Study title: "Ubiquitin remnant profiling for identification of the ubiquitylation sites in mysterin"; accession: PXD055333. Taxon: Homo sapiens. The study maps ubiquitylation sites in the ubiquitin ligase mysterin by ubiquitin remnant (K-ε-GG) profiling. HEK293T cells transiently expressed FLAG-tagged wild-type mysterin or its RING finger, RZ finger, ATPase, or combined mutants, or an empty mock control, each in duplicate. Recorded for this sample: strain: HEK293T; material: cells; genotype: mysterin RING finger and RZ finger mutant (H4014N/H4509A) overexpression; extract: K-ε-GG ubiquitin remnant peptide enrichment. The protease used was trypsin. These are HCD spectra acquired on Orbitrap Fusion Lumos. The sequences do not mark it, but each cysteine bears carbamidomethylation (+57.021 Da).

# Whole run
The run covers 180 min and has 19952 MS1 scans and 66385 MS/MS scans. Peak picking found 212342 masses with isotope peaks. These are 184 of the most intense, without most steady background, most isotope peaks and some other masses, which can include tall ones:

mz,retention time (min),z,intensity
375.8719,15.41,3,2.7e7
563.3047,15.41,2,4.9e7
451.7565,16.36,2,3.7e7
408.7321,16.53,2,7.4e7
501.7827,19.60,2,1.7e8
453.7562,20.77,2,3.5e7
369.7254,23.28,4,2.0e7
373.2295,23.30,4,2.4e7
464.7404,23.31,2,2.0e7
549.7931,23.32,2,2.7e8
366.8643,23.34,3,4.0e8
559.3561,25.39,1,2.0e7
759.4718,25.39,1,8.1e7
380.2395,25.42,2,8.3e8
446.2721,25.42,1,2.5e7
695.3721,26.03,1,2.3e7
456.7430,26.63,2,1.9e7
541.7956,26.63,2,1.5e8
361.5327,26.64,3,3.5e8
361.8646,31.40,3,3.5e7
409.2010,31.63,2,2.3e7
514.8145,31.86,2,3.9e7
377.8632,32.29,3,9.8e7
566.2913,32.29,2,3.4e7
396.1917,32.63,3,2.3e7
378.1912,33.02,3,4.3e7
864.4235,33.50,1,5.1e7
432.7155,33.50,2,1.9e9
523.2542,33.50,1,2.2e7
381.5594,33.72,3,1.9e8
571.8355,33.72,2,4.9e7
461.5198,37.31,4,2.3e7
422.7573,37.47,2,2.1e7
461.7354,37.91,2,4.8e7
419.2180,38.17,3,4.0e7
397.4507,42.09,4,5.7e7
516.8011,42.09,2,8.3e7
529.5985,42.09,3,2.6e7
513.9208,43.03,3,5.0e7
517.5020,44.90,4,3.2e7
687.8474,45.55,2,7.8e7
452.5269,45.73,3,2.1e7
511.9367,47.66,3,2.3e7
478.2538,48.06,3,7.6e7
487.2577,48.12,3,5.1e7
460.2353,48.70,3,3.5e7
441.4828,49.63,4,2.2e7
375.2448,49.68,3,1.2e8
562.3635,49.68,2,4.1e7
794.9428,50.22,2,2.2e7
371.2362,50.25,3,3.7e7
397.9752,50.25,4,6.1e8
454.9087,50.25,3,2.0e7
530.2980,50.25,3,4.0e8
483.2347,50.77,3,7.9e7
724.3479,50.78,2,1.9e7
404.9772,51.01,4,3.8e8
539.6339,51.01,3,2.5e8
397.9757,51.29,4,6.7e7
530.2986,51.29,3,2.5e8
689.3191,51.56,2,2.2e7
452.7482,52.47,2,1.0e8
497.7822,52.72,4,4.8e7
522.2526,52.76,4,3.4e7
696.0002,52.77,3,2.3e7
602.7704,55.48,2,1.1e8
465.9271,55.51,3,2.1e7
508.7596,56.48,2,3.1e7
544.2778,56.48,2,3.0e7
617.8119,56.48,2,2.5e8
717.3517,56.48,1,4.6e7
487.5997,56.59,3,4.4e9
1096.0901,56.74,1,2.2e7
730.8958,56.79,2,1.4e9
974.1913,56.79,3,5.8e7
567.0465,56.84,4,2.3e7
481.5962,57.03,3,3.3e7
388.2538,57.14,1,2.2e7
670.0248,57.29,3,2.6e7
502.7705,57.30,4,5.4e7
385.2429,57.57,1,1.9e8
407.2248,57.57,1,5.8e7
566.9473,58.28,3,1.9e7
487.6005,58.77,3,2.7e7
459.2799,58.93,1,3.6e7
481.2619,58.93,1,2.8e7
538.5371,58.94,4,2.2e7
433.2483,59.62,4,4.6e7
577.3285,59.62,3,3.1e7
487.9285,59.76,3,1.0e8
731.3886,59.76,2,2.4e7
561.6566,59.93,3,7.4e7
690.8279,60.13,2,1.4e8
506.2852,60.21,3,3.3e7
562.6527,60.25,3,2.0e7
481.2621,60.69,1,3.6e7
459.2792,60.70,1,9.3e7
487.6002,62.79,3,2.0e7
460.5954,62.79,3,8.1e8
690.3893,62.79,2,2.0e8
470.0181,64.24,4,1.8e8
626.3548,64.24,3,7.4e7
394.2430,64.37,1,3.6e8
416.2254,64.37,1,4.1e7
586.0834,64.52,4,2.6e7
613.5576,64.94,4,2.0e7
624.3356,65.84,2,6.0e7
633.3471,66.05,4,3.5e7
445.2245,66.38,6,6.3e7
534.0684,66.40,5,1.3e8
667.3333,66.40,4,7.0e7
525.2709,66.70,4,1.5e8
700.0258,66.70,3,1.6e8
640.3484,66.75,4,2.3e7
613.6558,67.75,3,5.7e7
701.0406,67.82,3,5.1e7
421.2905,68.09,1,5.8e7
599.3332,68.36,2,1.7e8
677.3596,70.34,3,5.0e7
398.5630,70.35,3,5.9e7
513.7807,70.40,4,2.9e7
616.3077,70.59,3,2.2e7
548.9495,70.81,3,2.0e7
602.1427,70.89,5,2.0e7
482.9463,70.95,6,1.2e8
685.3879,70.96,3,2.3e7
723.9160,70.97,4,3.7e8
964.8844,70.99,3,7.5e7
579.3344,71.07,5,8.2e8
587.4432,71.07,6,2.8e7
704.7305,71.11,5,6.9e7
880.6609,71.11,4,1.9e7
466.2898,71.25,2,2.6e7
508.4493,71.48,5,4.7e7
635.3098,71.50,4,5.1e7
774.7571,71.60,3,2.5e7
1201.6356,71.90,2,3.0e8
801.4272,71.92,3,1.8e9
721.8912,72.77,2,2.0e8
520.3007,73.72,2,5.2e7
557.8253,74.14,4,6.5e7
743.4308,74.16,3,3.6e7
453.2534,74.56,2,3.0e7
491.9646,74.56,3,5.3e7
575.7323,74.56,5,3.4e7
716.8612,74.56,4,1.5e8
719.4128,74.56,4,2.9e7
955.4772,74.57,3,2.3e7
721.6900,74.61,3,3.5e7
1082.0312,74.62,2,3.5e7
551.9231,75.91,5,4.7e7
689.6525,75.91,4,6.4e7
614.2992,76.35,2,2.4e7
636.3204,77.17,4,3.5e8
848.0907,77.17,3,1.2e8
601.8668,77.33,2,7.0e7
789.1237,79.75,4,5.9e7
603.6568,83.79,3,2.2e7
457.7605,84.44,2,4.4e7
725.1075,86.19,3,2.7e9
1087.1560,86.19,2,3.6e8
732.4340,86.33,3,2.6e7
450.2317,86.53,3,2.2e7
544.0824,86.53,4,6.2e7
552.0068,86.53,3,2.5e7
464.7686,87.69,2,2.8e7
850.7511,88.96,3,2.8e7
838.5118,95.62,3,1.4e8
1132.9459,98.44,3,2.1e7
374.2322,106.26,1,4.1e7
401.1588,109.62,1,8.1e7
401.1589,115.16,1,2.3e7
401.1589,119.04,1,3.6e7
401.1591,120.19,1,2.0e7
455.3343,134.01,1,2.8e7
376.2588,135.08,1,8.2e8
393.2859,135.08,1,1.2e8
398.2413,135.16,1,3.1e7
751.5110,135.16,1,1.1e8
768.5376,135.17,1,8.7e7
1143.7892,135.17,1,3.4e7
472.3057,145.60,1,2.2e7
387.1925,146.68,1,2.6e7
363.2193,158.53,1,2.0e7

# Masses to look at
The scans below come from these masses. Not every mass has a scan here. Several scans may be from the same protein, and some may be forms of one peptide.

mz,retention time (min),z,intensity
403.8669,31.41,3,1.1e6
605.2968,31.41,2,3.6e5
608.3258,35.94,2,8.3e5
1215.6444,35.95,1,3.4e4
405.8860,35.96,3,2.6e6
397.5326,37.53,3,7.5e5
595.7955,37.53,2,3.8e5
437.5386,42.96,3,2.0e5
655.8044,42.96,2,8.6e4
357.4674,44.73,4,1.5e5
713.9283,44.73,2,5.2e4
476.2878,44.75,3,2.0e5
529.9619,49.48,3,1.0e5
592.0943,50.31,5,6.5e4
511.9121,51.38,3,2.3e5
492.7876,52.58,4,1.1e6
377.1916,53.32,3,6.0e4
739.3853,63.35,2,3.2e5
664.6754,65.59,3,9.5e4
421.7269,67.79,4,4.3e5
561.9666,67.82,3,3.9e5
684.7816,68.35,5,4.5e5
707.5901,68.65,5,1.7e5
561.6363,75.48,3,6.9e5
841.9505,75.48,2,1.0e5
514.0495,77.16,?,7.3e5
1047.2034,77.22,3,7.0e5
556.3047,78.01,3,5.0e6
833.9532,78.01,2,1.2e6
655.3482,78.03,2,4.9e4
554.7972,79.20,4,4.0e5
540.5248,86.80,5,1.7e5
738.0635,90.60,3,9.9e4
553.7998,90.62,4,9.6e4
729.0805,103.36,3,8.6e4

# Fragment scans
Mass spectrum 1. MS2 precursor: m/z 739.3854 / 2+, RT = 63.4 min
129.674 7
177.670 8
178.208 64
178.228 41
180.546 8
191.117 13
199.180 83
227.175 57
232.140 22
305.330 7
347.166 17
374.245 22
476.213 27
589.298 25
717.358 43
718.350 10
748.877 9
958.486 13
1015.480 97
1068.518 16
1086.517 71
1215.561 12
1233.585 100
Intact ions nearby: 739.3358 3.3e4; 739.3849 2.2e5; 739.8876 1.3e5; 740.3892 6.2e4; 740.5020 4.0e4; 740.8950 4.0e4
Ranking:
#1 GRQRYVEK[+114.0429]DGR, probability 90%
Protein: G protein-activated inward rectifier potassium channel 3 (KCNJ9, Q92806)
Annotation:
y2: 232.140
y3: 347.166
y4: 589.298
y5: 718.350

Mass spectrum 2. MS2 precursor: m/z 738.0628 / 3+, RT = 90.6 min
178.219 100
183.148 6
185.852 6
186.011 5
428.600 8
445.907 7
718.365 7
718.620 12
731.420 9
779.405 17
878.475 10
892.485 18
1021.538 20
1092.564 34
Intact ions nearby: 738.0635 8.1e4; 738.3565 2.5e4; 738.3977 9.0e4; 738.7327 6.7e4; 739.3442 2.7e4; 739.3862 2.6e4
Ranking:
#1 KFVADGIFK[+114.0429]AELNEFLTR, probability 90%
Protein: Small ribosomal subunit protein uS3 (RPS3, P23396)
Annotation:
y6: 779.405
y7: 892.485
y8: 1021.538
y9: 1092.564
b7: 731.420
b8: 878.475

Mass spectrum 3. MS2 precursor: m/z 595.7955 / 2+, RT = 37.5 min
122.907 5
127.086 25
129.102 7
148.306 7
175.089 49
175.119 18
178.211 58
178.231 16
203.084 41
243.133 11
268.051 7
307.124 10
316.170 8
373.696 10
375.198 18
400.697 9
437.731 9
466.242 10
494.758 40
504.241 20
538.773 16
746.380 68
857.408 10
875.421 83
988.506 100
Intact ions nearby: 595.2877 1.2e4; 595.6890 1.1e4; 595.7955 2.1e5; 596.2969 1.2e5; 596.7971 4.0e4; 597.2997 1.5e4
Ranking:
#1 AMLEK[+114.0429]EAER, probability 99%
Protein: ATP-binding cassette sub-family F member 2 (ABCF2, Q9UG63)
Annotation:
y1: 175.119
y3: 375.198
y4: 504.241
y5: 746.380
y5^2: 373.696
y6: 875.421
y7: 988.506
y7^2: 494.758
b2: 203.084
b3: 316.170
y6-18: 857.408
a2: 175.089
internal LE: 243.133

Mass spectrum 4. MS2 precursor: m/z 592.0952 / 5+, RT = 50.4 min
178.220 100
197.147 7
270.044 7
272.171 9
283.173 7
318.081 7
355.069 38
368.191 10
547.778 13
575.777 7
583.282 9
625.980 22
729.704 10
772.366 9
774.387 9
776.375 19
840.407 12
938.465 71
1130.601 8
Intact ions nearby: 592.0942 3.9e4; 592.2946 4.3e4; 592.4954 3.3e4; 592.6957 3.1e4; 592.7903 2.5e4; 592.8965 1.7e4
Ranking:
#1 GAEAANVTGPGGVPVQGSK[+114.0429]YAADRNHYR, probability 60%
Protein: Y-box-binding protein 1 (YBX1, P67809), if the peptide is right
Annotation:
y9^2: 583.282
y12^2: 776.375
y13^2: 840.407
y15^2: 938.465
y15^3: 625.980

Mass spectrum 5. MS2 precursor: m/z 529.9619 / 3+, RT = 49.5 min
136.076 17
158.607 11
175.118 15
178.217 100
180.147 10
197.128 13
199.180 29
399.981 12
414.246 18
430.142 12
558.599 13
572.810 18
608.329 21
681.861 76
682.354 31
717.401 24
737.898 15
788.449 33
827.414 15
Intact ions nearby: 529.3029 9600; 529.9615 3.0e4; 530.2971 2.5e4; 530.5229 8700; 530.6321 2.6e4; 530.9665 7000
Ranking: unknown

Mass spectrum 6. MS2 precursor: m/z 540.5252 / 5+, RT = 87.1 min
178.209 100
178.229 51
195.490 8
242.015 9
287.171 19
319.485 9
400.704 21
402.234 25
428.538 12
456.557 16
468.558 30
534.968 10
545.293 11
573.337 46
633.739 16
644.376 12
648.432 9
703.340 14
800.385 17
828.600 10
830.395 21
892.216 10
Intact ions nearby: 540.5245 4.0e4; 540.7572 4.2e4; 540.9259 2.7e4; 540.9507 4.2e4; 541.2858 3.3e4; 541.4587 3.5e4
Ranking:
#1 HVLLRQGVLGIKVKIMLPWDPTGK, probability 60%
Protein: Small ribosomal subunit protein uS3 (RPS3, P23396), if the peptide is right
Annotation:
y4: 402.234
y6: 703.340
y7: 800.385
y7^2: 400.704
b17^3: 633.739
y3-18: 287.171

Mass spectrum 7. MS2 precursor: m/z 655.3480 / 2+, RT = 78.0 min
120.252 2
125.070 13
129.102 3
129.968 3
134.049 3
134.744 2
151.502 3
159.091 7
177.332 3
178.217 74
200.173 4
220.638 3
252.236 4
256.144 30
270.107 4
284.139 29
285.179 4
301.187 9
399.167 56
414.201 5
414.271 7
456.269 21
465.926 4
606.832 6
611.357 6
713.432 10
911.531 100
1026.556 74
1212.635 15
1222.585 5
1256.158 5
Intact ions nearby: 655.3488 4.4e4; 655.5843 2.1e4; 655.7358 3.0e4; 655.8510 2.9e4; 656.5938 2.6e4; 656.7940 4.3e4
Ranking:
#1 PWDPTGK[+114.0429]IGPK, probability 99%
Protein: Small ribosomal subunit protein uS3 (RPS3, P23396)
Annotation:
y3: 301.187
y4: 414.271
y6: 713.432
y8: 911.531
y8^2: 456.269
y9: 1026.556
y10: 1212.635
b2: 284.139
b3: 399.167
y1-18: 129.102
a2: 256.144
imm(W): 159.091

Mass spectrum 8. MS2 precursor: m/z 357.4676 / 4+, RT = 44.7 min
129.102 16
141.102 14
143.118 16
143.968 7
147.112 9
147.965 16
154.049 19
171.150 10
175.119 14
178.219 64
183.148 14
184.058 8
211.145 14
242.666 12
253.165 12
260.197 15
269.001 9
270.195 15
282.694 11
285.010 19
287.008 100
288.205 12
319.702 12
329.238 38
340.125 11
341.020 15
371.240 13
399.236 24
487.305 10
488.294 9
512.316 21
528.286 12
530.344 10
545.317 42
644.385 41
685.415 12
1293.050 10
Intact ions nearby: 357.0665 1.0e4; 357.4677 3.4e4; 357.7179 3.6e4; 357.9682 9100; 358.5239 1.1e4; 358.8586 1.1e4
Ranking:
#1 IRELTAVVQK[+114.0429]R, probability 99%
Protein: Small ribosomal subunit protein uS3 (RPS3, P23396)
Annotation:
y1: 175.119
y3: 545.317
y4: 644.385
b2: 270.195
b3: 399.236
b4: 512.316
y3-17: 528.286
b2-17: 253.165
a3: 371.240

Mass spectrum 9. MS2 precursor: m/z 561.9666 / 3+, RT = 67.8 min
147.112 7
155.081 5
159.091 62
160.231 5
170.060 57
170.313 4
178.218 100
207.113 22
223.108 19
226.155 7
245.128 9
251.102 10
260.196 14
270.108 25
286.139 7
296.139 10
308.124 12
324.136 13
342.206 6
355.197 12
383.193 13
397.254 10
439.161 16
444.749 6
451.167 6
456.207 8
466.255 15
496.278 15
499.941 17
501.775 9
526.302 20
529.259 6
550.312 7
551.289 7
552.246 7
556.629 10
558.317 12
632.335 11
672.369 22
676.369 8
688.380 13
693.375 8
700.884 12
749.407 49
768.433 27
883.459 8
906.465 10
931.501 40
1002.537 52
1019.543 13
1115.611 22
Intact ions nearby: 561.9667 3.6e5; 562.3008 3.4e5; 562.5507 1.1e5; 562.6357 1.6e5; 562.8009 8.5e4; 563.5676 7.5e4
Ranking:
#1 WPGDILAYK[+114.0429]EHLK, probability 99%
Protein: ATP-binding cassette sub-family F member 2 (ABCF2, Q9UG63)
Annotation:
y1: 147.112
y2: 260.196
y3: 397.254
y4: 526.302
y5: 768.433
y6: 931.501
y6^2: 466.255
y7: 1002.537
y7^2: 501.775
y8: 1115.611
y8^2: 558.317
y10^2: 672.369
y11^2: 700.884
y12^2: 749.407
y12^3: 499.941
internal PG: 155.081
internal PGD: 270.108
internal GDI: 286.139
internal PGDI: 383.193
internal PGDIL: 496.278
imm(W): 159.091

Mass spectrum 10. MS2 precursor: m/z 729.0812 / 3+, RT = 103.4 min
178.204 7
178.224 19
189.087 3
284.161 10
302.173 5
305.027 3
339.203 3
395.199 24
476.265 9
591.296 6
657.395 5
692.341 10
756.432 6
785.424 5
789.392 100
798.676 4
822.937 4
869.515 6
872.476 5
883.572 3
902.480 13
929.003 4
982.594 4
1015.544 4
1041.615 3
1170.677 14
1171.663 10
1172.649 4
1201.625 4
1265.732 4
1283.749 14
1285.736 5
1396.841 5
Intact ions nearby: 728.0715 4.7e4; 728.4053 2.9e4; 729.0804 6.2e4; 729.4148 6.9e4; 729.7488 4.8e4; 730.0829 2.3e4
Ranking:
#1 STLLK[+114.0429]LLTGELLPTDGMIR, probability 99%
Protein: ATP-binding cassette sub-family F member 2 (ABCF2, Q9UG63)
Annotation:
y4: 476.265
y5: 591.296
y6: 692.341
y7: 789.392
y7^2: 395.199
y8: 902.480
y9: 1015.544
y11: 1201.625
b2: 189.087
b3: 302.173
b5: 657.395
b7: 883.572
b9: 1041.615
b10: 1170.677
b11: 1283.749
b12: 1396.841
b3-18: 284.161
b11-18: 1265.732

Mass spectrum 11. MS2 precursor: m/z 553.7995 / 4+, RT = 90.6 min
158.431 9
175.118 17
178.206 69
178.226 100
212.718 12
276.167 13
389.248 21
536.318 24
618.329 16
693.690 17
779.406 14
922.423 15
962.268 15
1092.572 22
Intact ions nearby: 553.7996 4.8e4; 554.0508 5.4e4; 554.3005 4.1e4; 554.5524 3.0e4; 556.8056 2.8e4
Ranking:
#1 KFVADGIFK[+114.0429]AELNEFLTR, probability 80%
#2 K[+114.0429]FVADGIFKAELNEFLTR, probability 10%
The site of the modification is ambiguous.
Protein: Small ribosomal subunit protein uS3 (RPS3, P23396)
Annotation (first sequence):
y1: 175.118
y3: 389.248
y4: 536.318
y6: 779.406
y9: 1092.572
b2: 276.167
b6: 618.329

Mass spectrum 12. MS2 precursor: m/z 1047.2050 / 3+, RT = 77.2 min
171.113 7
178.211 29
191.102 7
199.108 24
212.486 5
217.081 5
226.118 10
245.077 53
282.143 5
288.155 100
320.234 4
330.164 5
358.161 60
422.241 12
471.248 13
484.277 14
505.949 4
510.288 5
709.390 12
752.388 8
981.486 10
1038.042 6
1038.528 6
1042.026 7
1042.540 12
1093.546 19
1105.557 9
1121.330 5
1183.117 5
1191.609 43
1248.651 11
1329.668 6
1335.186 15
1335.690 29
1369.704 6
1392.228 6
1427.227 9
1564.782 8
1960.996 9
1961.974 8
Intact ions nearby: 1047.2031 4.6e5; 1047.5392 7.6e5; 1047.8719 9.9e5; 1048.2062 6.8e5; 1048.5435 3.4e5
Ranking:
#1 DEILPTTPISEQKGGK[+114.0429]PEPPAMPQPVPTA, probability 45%
#2 DEILPTTPISEQK[+114.0429]GGKPEPPAMPQPVPTA, probability 40%
The site of the modification is ambiguous.
Protein: Small ribosomal subunit protein uS3 (RPS3, P23396)
Annotation (first sequence):
y2: 191.102
y3: 288.155
y5: 484.277
y7: 709.390
y25^2: 1335.186
b2: 245.077
b3: 358.161
b4: 471.248
b7-18: 752.388
a2: 217.081
a3: 330.164
internal PT-28: 171.113
internal PT: 199.108
internal PQ: 226.118
internal PQPV: 422.241
y25^2 iso1: 1335.690

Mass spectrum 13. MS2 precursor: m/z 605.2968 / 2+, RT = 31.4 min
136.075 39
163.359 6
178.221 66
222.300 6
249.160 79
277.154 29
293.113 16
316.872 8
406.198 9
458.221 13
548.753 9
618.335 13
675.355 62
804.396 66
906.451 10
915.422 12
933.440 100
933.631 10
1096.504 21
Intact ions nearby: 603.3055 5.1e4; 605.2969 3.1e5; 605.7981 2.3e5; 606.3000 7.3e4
Ranking:
#1 LYEEGSNK[+114.0429]R, probability 99%
Protein: Proteasome subunit alpha type-3 (PSMA3, P25788)
Annotation:
y4: 618.335
y5: 675.355
y6: 804.396
y7: 933.440
y8: 1096.504
y8^2: 548.753
b2: 277.154
b3: 406.198
y7-18: 915.422
y7-18^2: 458.221
a2: 249.160
internal YE: 293.113
imm(Y): 136.075

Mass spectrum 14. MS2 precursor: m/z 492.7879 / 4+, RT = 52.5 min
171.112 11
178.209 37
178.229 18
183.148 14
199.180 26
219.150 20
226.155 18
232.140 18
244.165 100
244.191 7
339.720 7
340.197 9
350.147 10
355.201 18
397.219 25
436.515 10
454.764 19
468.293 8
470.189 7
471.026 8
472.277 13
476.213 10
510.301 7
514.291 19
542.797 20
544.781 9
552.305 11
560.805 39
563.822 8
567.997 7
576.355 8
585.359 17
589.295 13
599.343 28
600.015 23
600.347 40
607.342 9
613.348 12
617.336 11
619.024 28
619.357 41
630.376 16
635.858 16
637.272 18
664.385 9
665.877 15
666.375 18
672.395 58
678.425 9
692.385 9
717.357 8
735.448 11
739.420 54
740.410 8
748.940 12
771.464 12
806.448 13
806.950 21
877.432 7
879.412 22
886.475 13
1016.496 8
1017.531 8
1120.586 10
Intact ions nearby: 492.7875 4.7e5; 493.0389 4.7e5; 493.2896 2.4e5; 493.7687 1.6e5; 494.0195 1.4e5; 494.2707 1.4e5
Ranking:
#1 IGPK[+114.0429]KPLPDHVSIVEPK, probability 80%
#2 IGPKK[+114.0429]PLPDHVSIVEPK, probability 20%
The site of the modification is ambiguous.
Protein: Small ribosomal subunit protein uS3 (RPS3, P23396)
Annotation (first sequence):
y2: 244.165
y4: 472.277
y5: 585.359
y6: 672.395
y7: 771.464
y8^2: 454.764
y10: 1120.586
y10^2: 560.805
y11^2: 617.336
y12^2: 665.877
y15^3: 600.015
y16^3: 619.024
b2: 171.112
b4: 510.301
b6: 735.448
b10^2: 599.343
b12^2: 692.385
b13^2: 748.940
y2-18: 226.155
y3-18: 355.201
b13-17^2: 740.410
internal PDH: 350.147
internal GPK[+114.0429]: 397.219
internal PK[+114.0429]K: 468.293
internal PK[+114.0429]KPL: 678.425
y15^3 iso1: 600.347
y16^3 iso1: 619.357
y12^2 iso1: 666.375

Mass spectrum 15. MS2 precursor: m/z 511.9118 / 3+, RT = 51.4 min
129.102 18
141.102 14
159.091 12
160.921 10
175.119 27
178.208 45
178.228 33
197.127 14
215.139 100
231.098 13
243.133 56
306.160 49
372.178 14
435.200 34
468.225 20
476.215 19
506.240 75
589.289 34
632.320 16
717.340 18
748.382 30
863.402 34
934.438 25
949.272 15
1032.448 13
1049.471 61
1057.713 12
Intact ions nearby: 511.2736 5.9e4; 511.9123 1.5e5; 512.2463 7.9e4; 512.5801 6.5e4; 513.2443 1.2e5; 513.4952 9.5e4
Ranking:
#1 LEELDADK[+114.0429]AEMR, probability 99%
Protein: ATP-binding cassette sub-family F member 2 (ABCF2, Q9UG63)
Annotation:
y1: 175.119
y2: 306.160
y3: 435.200
y4: 506.240
y5: 748.382
y6: 863.402
y7: 934.438
y8: 1049.471
b2: 243.133
b3: 372.178
y8-17: 1032.448
a2: 215.139

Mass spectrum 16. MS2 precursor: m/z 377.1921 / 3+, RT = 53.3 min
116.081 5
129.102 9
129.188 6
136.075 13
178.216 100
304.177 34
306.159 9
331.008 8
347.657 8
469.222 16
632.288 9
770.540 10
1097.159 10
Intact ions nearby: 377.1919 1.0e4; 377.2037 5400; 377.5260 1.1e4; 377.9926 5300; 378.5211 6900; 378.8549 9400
Ranking:
#1 RFPPYYMR, probability 99%
Protein: Y-box-binding protein 1 (YBX1, P67809)
Annotation:
y2: 306.159
y3: 469.222
y4: 632.288
b2: 304.177
imm(Y): 136.075

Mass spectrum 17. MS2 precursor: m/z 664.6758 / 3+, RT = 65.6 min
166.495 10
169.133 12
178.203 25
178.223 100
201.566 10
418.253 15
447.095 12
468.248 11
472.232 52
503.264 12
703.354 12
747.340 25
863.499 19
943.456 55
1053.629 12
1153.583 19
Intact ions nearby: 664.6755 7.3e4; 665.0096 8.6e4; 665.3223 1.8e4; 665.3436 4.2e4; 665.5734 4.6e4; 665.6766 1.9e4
Ranking:
#1 ADPAIK[+114.0429]EPLPVEDVCPK, probability 90%
Protein: A-kinase anchor protein 1, mitochondrial (AKAP1, Q92667)
Annotation:
y4: 503.264
y6: 747.340
y8: 943.456
y8^2: 472.232
y10: 1153.583
b5: 468.248

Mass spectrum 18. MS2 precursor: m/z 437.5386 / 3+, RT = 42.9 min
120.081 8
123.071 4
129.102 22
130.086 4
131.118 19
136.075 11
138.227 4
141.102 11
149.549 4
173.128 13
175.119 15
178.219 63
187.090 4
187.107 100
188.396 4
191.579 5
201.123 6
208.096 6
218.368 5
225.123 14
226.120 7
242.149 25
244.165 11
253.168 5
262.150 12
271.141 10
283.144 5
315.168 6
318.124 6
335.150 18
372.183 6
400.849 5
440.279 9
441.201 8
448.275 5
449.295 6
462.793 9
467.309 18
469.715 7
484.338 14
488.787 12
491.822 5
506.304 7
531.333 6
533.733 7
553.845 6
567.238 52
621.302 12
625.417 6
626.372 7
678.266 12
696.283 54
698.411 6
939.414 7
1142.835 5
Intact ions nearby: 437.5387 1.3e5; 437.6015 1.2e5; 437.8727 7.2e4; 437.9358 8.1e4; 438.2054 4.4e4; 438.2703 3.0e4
Ranking:
#1 LQMK[+114.0429]EMTCR, probability 99%
Protein: Proteasome subunit alpha type-3 (PSMA3, P25788)
Annotation:
y1: 175.119
y2: 335.150
y4: 567.238
y5: 696.283
y6^2: 469.715
b2: 242.149
y2-17: 318.124
y5-18: 678.266
b2-17: 225.123

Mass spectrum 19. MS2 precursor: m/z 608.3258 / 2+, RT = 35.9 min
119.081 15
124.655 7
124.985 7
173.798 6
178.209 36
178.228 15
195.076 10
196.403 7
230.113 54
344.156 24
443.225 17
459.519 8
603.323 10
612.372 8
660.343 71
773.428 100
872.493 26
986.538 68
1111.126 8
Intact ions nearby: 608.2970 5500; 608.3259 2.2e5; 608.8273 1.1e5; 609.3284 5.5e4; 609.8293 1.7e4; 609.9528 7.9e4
Ranking:
#1 TQNVLGEK[+114.0429]GR, probability 99%
Protein: Small ribosomal subunit protein uS3 (RPS3, P23396)
Annotation:
y4: 603.323
y5: 660.343
y6: 773.428
y7: 872.493
y8: 986.538
b2: 230.113
b3: 344.156
b4: 443.225

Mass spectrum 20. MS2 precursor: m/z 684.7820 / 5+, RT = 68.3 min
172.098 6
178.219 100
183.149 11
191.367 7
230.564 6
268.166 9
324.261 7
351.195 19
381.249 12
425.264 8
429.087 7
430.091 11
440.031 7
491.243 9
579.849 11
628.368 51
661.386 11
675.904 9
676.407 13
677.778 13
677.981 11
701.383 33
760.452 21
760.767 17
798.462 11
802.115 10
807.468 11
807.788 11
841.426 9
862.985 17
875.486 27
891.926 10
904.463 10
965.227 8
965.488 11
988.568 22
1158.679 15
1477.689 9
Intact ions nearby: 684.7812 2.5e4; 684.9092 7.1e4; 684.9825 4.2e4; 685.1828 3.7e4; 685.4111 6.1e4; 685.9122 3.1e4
Ranking:
#1 IGPK[+114.0429]KPLPDHVSIVEPKDEILPTTPISEQK, probability 35%
#2 IGPKK[+114.0429]PLPDHVSIVEPKDEILPTTPISEQK, probability 25%
The site of the modification is ambiguous.
Protein: Small ribosomal subunit protein uS3 (RPS3, P23396), if the peptide is right
Annotation (first sequence):
y4: 491.243
y6: 701.383
y6^2: 351.195
b3: 268.166
b14^2: 798.462
b15^2: 862.985
b21^3: 807.468
y16-17^2: 904.463

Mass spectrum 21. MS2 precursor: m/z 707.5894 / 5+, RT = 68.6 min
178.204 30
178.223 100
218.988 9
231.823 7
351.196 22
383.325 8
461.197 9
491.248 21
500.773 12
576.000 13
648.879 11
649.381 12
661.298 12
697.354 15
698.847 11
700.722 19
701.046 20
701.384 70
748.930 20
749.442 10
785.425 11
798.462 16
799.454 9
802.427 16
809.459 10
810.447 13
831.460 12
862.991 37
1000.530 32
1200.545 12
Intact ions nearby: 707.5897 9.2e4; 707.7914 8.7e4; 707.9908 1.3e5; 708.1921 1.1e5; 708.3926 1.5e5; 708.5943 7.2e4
Ranking:
#1 IGPK[+114.0429]KPLPDHVSIVEPK[+114.0429]DEILPTTPISEQK, probability 20%
#2 IGPKK[+114.0429]PLPDHVSIVEPK[+114.0429]DEILPTTPISEQK, probability 15%
The site of the modification is ambiguous.
Protein: Small ribosomal subunit protein uS3 (RPS3, P23396), if the peptide is right
Annotation (first sequence):
y4: 491.248
y6: 701.384
y6^2: 351.196
y7: 802.427
y9: 1000.530
y9^2: 500.773
b11^2: 648.879
b13^2: 748.930
b14^2: 798.462
b15^2: 862.991
internal PK[+114.0429]DEI: 697.354
b11^2 iso1: 649.381

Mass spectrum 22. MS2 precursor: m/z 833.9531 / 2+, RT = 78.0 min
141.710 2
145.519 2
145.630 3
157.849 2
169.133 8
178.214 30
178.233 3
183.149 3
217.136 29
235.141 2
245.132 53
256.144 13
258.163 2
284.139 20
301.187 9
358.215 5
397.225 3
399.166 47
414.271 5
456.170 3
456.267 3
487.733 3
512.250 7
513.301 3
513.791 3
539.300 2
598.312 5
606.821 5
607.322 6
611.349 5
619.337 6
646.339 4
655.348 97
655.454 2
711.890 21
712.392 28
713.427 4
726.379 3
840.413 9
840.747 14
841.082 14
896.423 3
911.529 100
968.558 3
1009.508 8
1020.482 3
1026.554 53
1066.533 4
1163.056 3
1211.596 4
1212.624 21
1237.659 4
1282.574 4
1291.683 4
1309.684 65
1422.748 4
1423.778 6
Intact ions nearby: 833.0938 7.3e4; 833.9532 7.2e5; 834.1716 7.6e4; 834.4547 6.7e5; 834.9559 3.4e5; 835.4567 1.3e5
Compared with scan 7, this peptide measures about 357.21 Da heavier. The two peak together, so the shorter may have broken off the longer in the ion source. Shared peaks include scan 7's y3, y4, y6, y8, y8^2, y9 and y10.
Ranking:
#1 IMLPWDPTGK[+114.0429]IGPK, probability 99%
Protein: Small ribosomal subunit protein uS3 (RPS3, P23396)
Annotation:
y3: 301.187
y4: 414.271
y6: 713.427
y8: 911.529
y8^2: 456.267
y9: 1026.554
y10: 1212.624
y10^2: 606.821
y11: 1309.684
y11^2: 655.348
y12^2: 711.890
b2: 245.132
b3: 358.215
y10-17^2: 598.312
y11-18: 1291.683
y11-18^2: 646.339
a2: 217.136
internal PW-28: 256.144
internal PW: 284.139
internal LPW: 397.225
internal PWD: 399.166
internal LPWD: 512.250
internal PTGK[+114.0429]I: 611.349
y10^2 iso1: 607.322
y12^2 iso1: 712.392

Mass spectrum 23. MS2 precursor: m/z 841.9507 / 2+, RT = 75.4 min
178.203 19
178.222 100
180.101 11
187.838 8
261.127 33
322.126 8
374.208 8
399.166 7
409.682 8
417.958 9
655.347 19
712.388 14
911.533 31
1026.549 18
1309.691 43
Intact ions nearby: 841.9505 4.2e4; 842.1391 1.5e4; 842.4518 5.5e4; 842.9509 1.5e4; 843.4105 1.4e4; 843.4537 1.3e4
Relative to scan 22, the neutral mass is about 16.00 Da heavier. Shared peaks include scan 22's y8, y9, y11 and y11^2. Shifted by that mass: scan 22's b2 to 261.127, b3 to 374.208.
Ranking:
#1 IM[+15.9949]LPWDPTGK[+114.0429]IGPK, probability 85%
#2 IM[+15.9949]LPWDPTGKIGPK[+114.0429], probability 5%
The site of the modification is ambiguous.
Protein: Small ribosomal subunit protein uS3 (RPS3, P23396)
Annotation (first sequence):
y8: 911.533
y9: 1026.549
y11: 1309.691
y11^2: 655.347
b2: 261.127
b3: 374.208
internal PWD: 399.166

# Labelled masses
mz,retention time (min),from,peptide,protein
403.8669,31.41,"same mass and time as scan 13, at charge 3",LYEEGSNK[+114.0429]R,PSMA3
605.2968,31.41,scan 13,LYEEGSNK[+114.0429]R,PSMA3
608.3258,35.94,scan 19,TQNVLGEK[+114.0429]GR,RPS3
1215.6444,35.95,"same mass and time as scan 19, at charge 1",TQNVLGEK[+114.0429]GR,RPS3
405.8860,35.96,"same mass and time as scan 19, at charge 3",TQNVLGEK[+114.0429]GR,RPS3
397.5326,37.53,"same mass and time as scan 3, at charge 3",AMLEK[+114.0429]EAER,ABCF2
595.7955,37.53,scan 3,AMLEK[+114.0429]EAER,ABCF2
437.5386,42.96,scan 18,LQMK[+114.0429]EMTCR,PSMA3
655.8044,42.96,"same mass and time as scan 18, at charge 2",LQMK[+114.0429]EMTCR,PSMA3
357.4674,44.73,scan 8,IRELTAVVQK[+114.0429]R,RPS3
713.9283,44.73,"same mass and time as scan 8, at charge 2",IRELTAVVQK[+114.0429]R,RPS3
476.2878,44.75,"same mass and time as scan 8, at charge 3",IRELTAVVQK[+114.0429]R,RPS3
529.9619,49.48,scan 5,unlabelled,-
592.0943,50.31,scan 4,GAEAANVTGPGGVPVQGSK[+114.0429]YAADRNHYR (uncertain),"YBX1, if the peptide is right"
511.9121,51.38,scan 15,LEELDADK[+114.0429]AEMR,ABCF2
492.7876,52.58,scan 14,IGPK[+114.0429]KPLPDHVSIVEPK (site uncertain),RPS3
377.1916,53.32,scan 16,RFPPYYMR,YBX1
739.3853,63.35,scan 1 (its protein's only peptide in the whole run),GRQRYVEK[+114.0429]DGR,KCNJ9 (rests on one peptide)
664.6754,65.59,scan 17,ADPAIK[+114.0429]EPLPVEDVCPK,AKAP1
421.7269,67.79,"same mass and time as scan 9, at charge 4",WPGDILAYK[+114.0429]EHLK,ABCF2
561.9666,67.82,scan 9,WPGDILAYK[+114.0429]EHLK,ABCF2
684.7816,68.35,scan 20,IGPK[+114.0429]KPLPDHVSIVEPKDEILPTTPISEQK (only a guess),"RPS3, if the peptide is right"
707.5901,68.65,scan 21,IGPK[+114.0429]KPLPDHVSIVEPK[+114.0429]DEILPTTPISEQK (only a guess),"RPS3, if the peptide is right"
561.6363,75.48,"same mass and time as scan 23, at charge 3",IM[+15.9949]LPWDPTGK[+114.0429]IGPK (site uncertain),RPS3
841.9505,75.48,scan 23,IM[+15.9949]LPWDPTGK[+114.0429]IGPK (site uncertain),RPS3
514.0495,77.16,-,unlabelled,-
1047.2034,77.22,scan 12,DEILPTTPISEQKGGK[+114.0429]PEPPAMPQPVPTA (site uncertain),RPS3
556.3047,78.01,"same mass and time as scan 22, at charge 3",IMLPWDPTGK[+114.0429]IGPK,RPS3
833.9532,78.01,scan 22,IMLPWDPTGK[+114.0429]IGPK,RPS3
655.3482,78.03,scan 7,PWDPTGK[+114.0429]IGPK,RPS3
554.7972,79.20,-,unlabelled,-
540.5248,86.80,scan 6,HVLLRQGVLGIKVKIMLPWDPTGK (uncertain),"RPS3, if the peptide is right"
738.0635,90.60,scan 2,KFVADGIFK[+114.0429]AELNEFLTR,RPS3
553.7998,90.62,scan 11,KFVADGIFK[+114.0429]AELNEFLTR (site uncertain),RPS3
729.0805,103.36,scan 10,STLLK[+114.0429]LLTGELLPTDGMIR,ABCF2

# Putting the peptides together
- Scans 2, 7, 8, 11, 12, 14, 19, 22 and 23: 7 peptides of Small ribosomal subunit protein uS3 (RPS3, P23396). These scans cover residues 10-27, 55-64, 66-76 and 188-243 of its 243 residues. Scans 6, 20 and 21 may belong here too.
- Scans 3, 9, 10 and 15: 4 peptides of ATP-binding cassette sub-family F member 2 (ABCF2, Q9UG63). These scans cover residues 170-178, 196-207, 437-455 and 594-606 of its 623 residues.
- Scans 13 and 18: 2 peptides of Proteasome subunit alpha type-3 (PSMA3, P25788). These scans cover residues 58-66 and 180-188 of its 255 residues.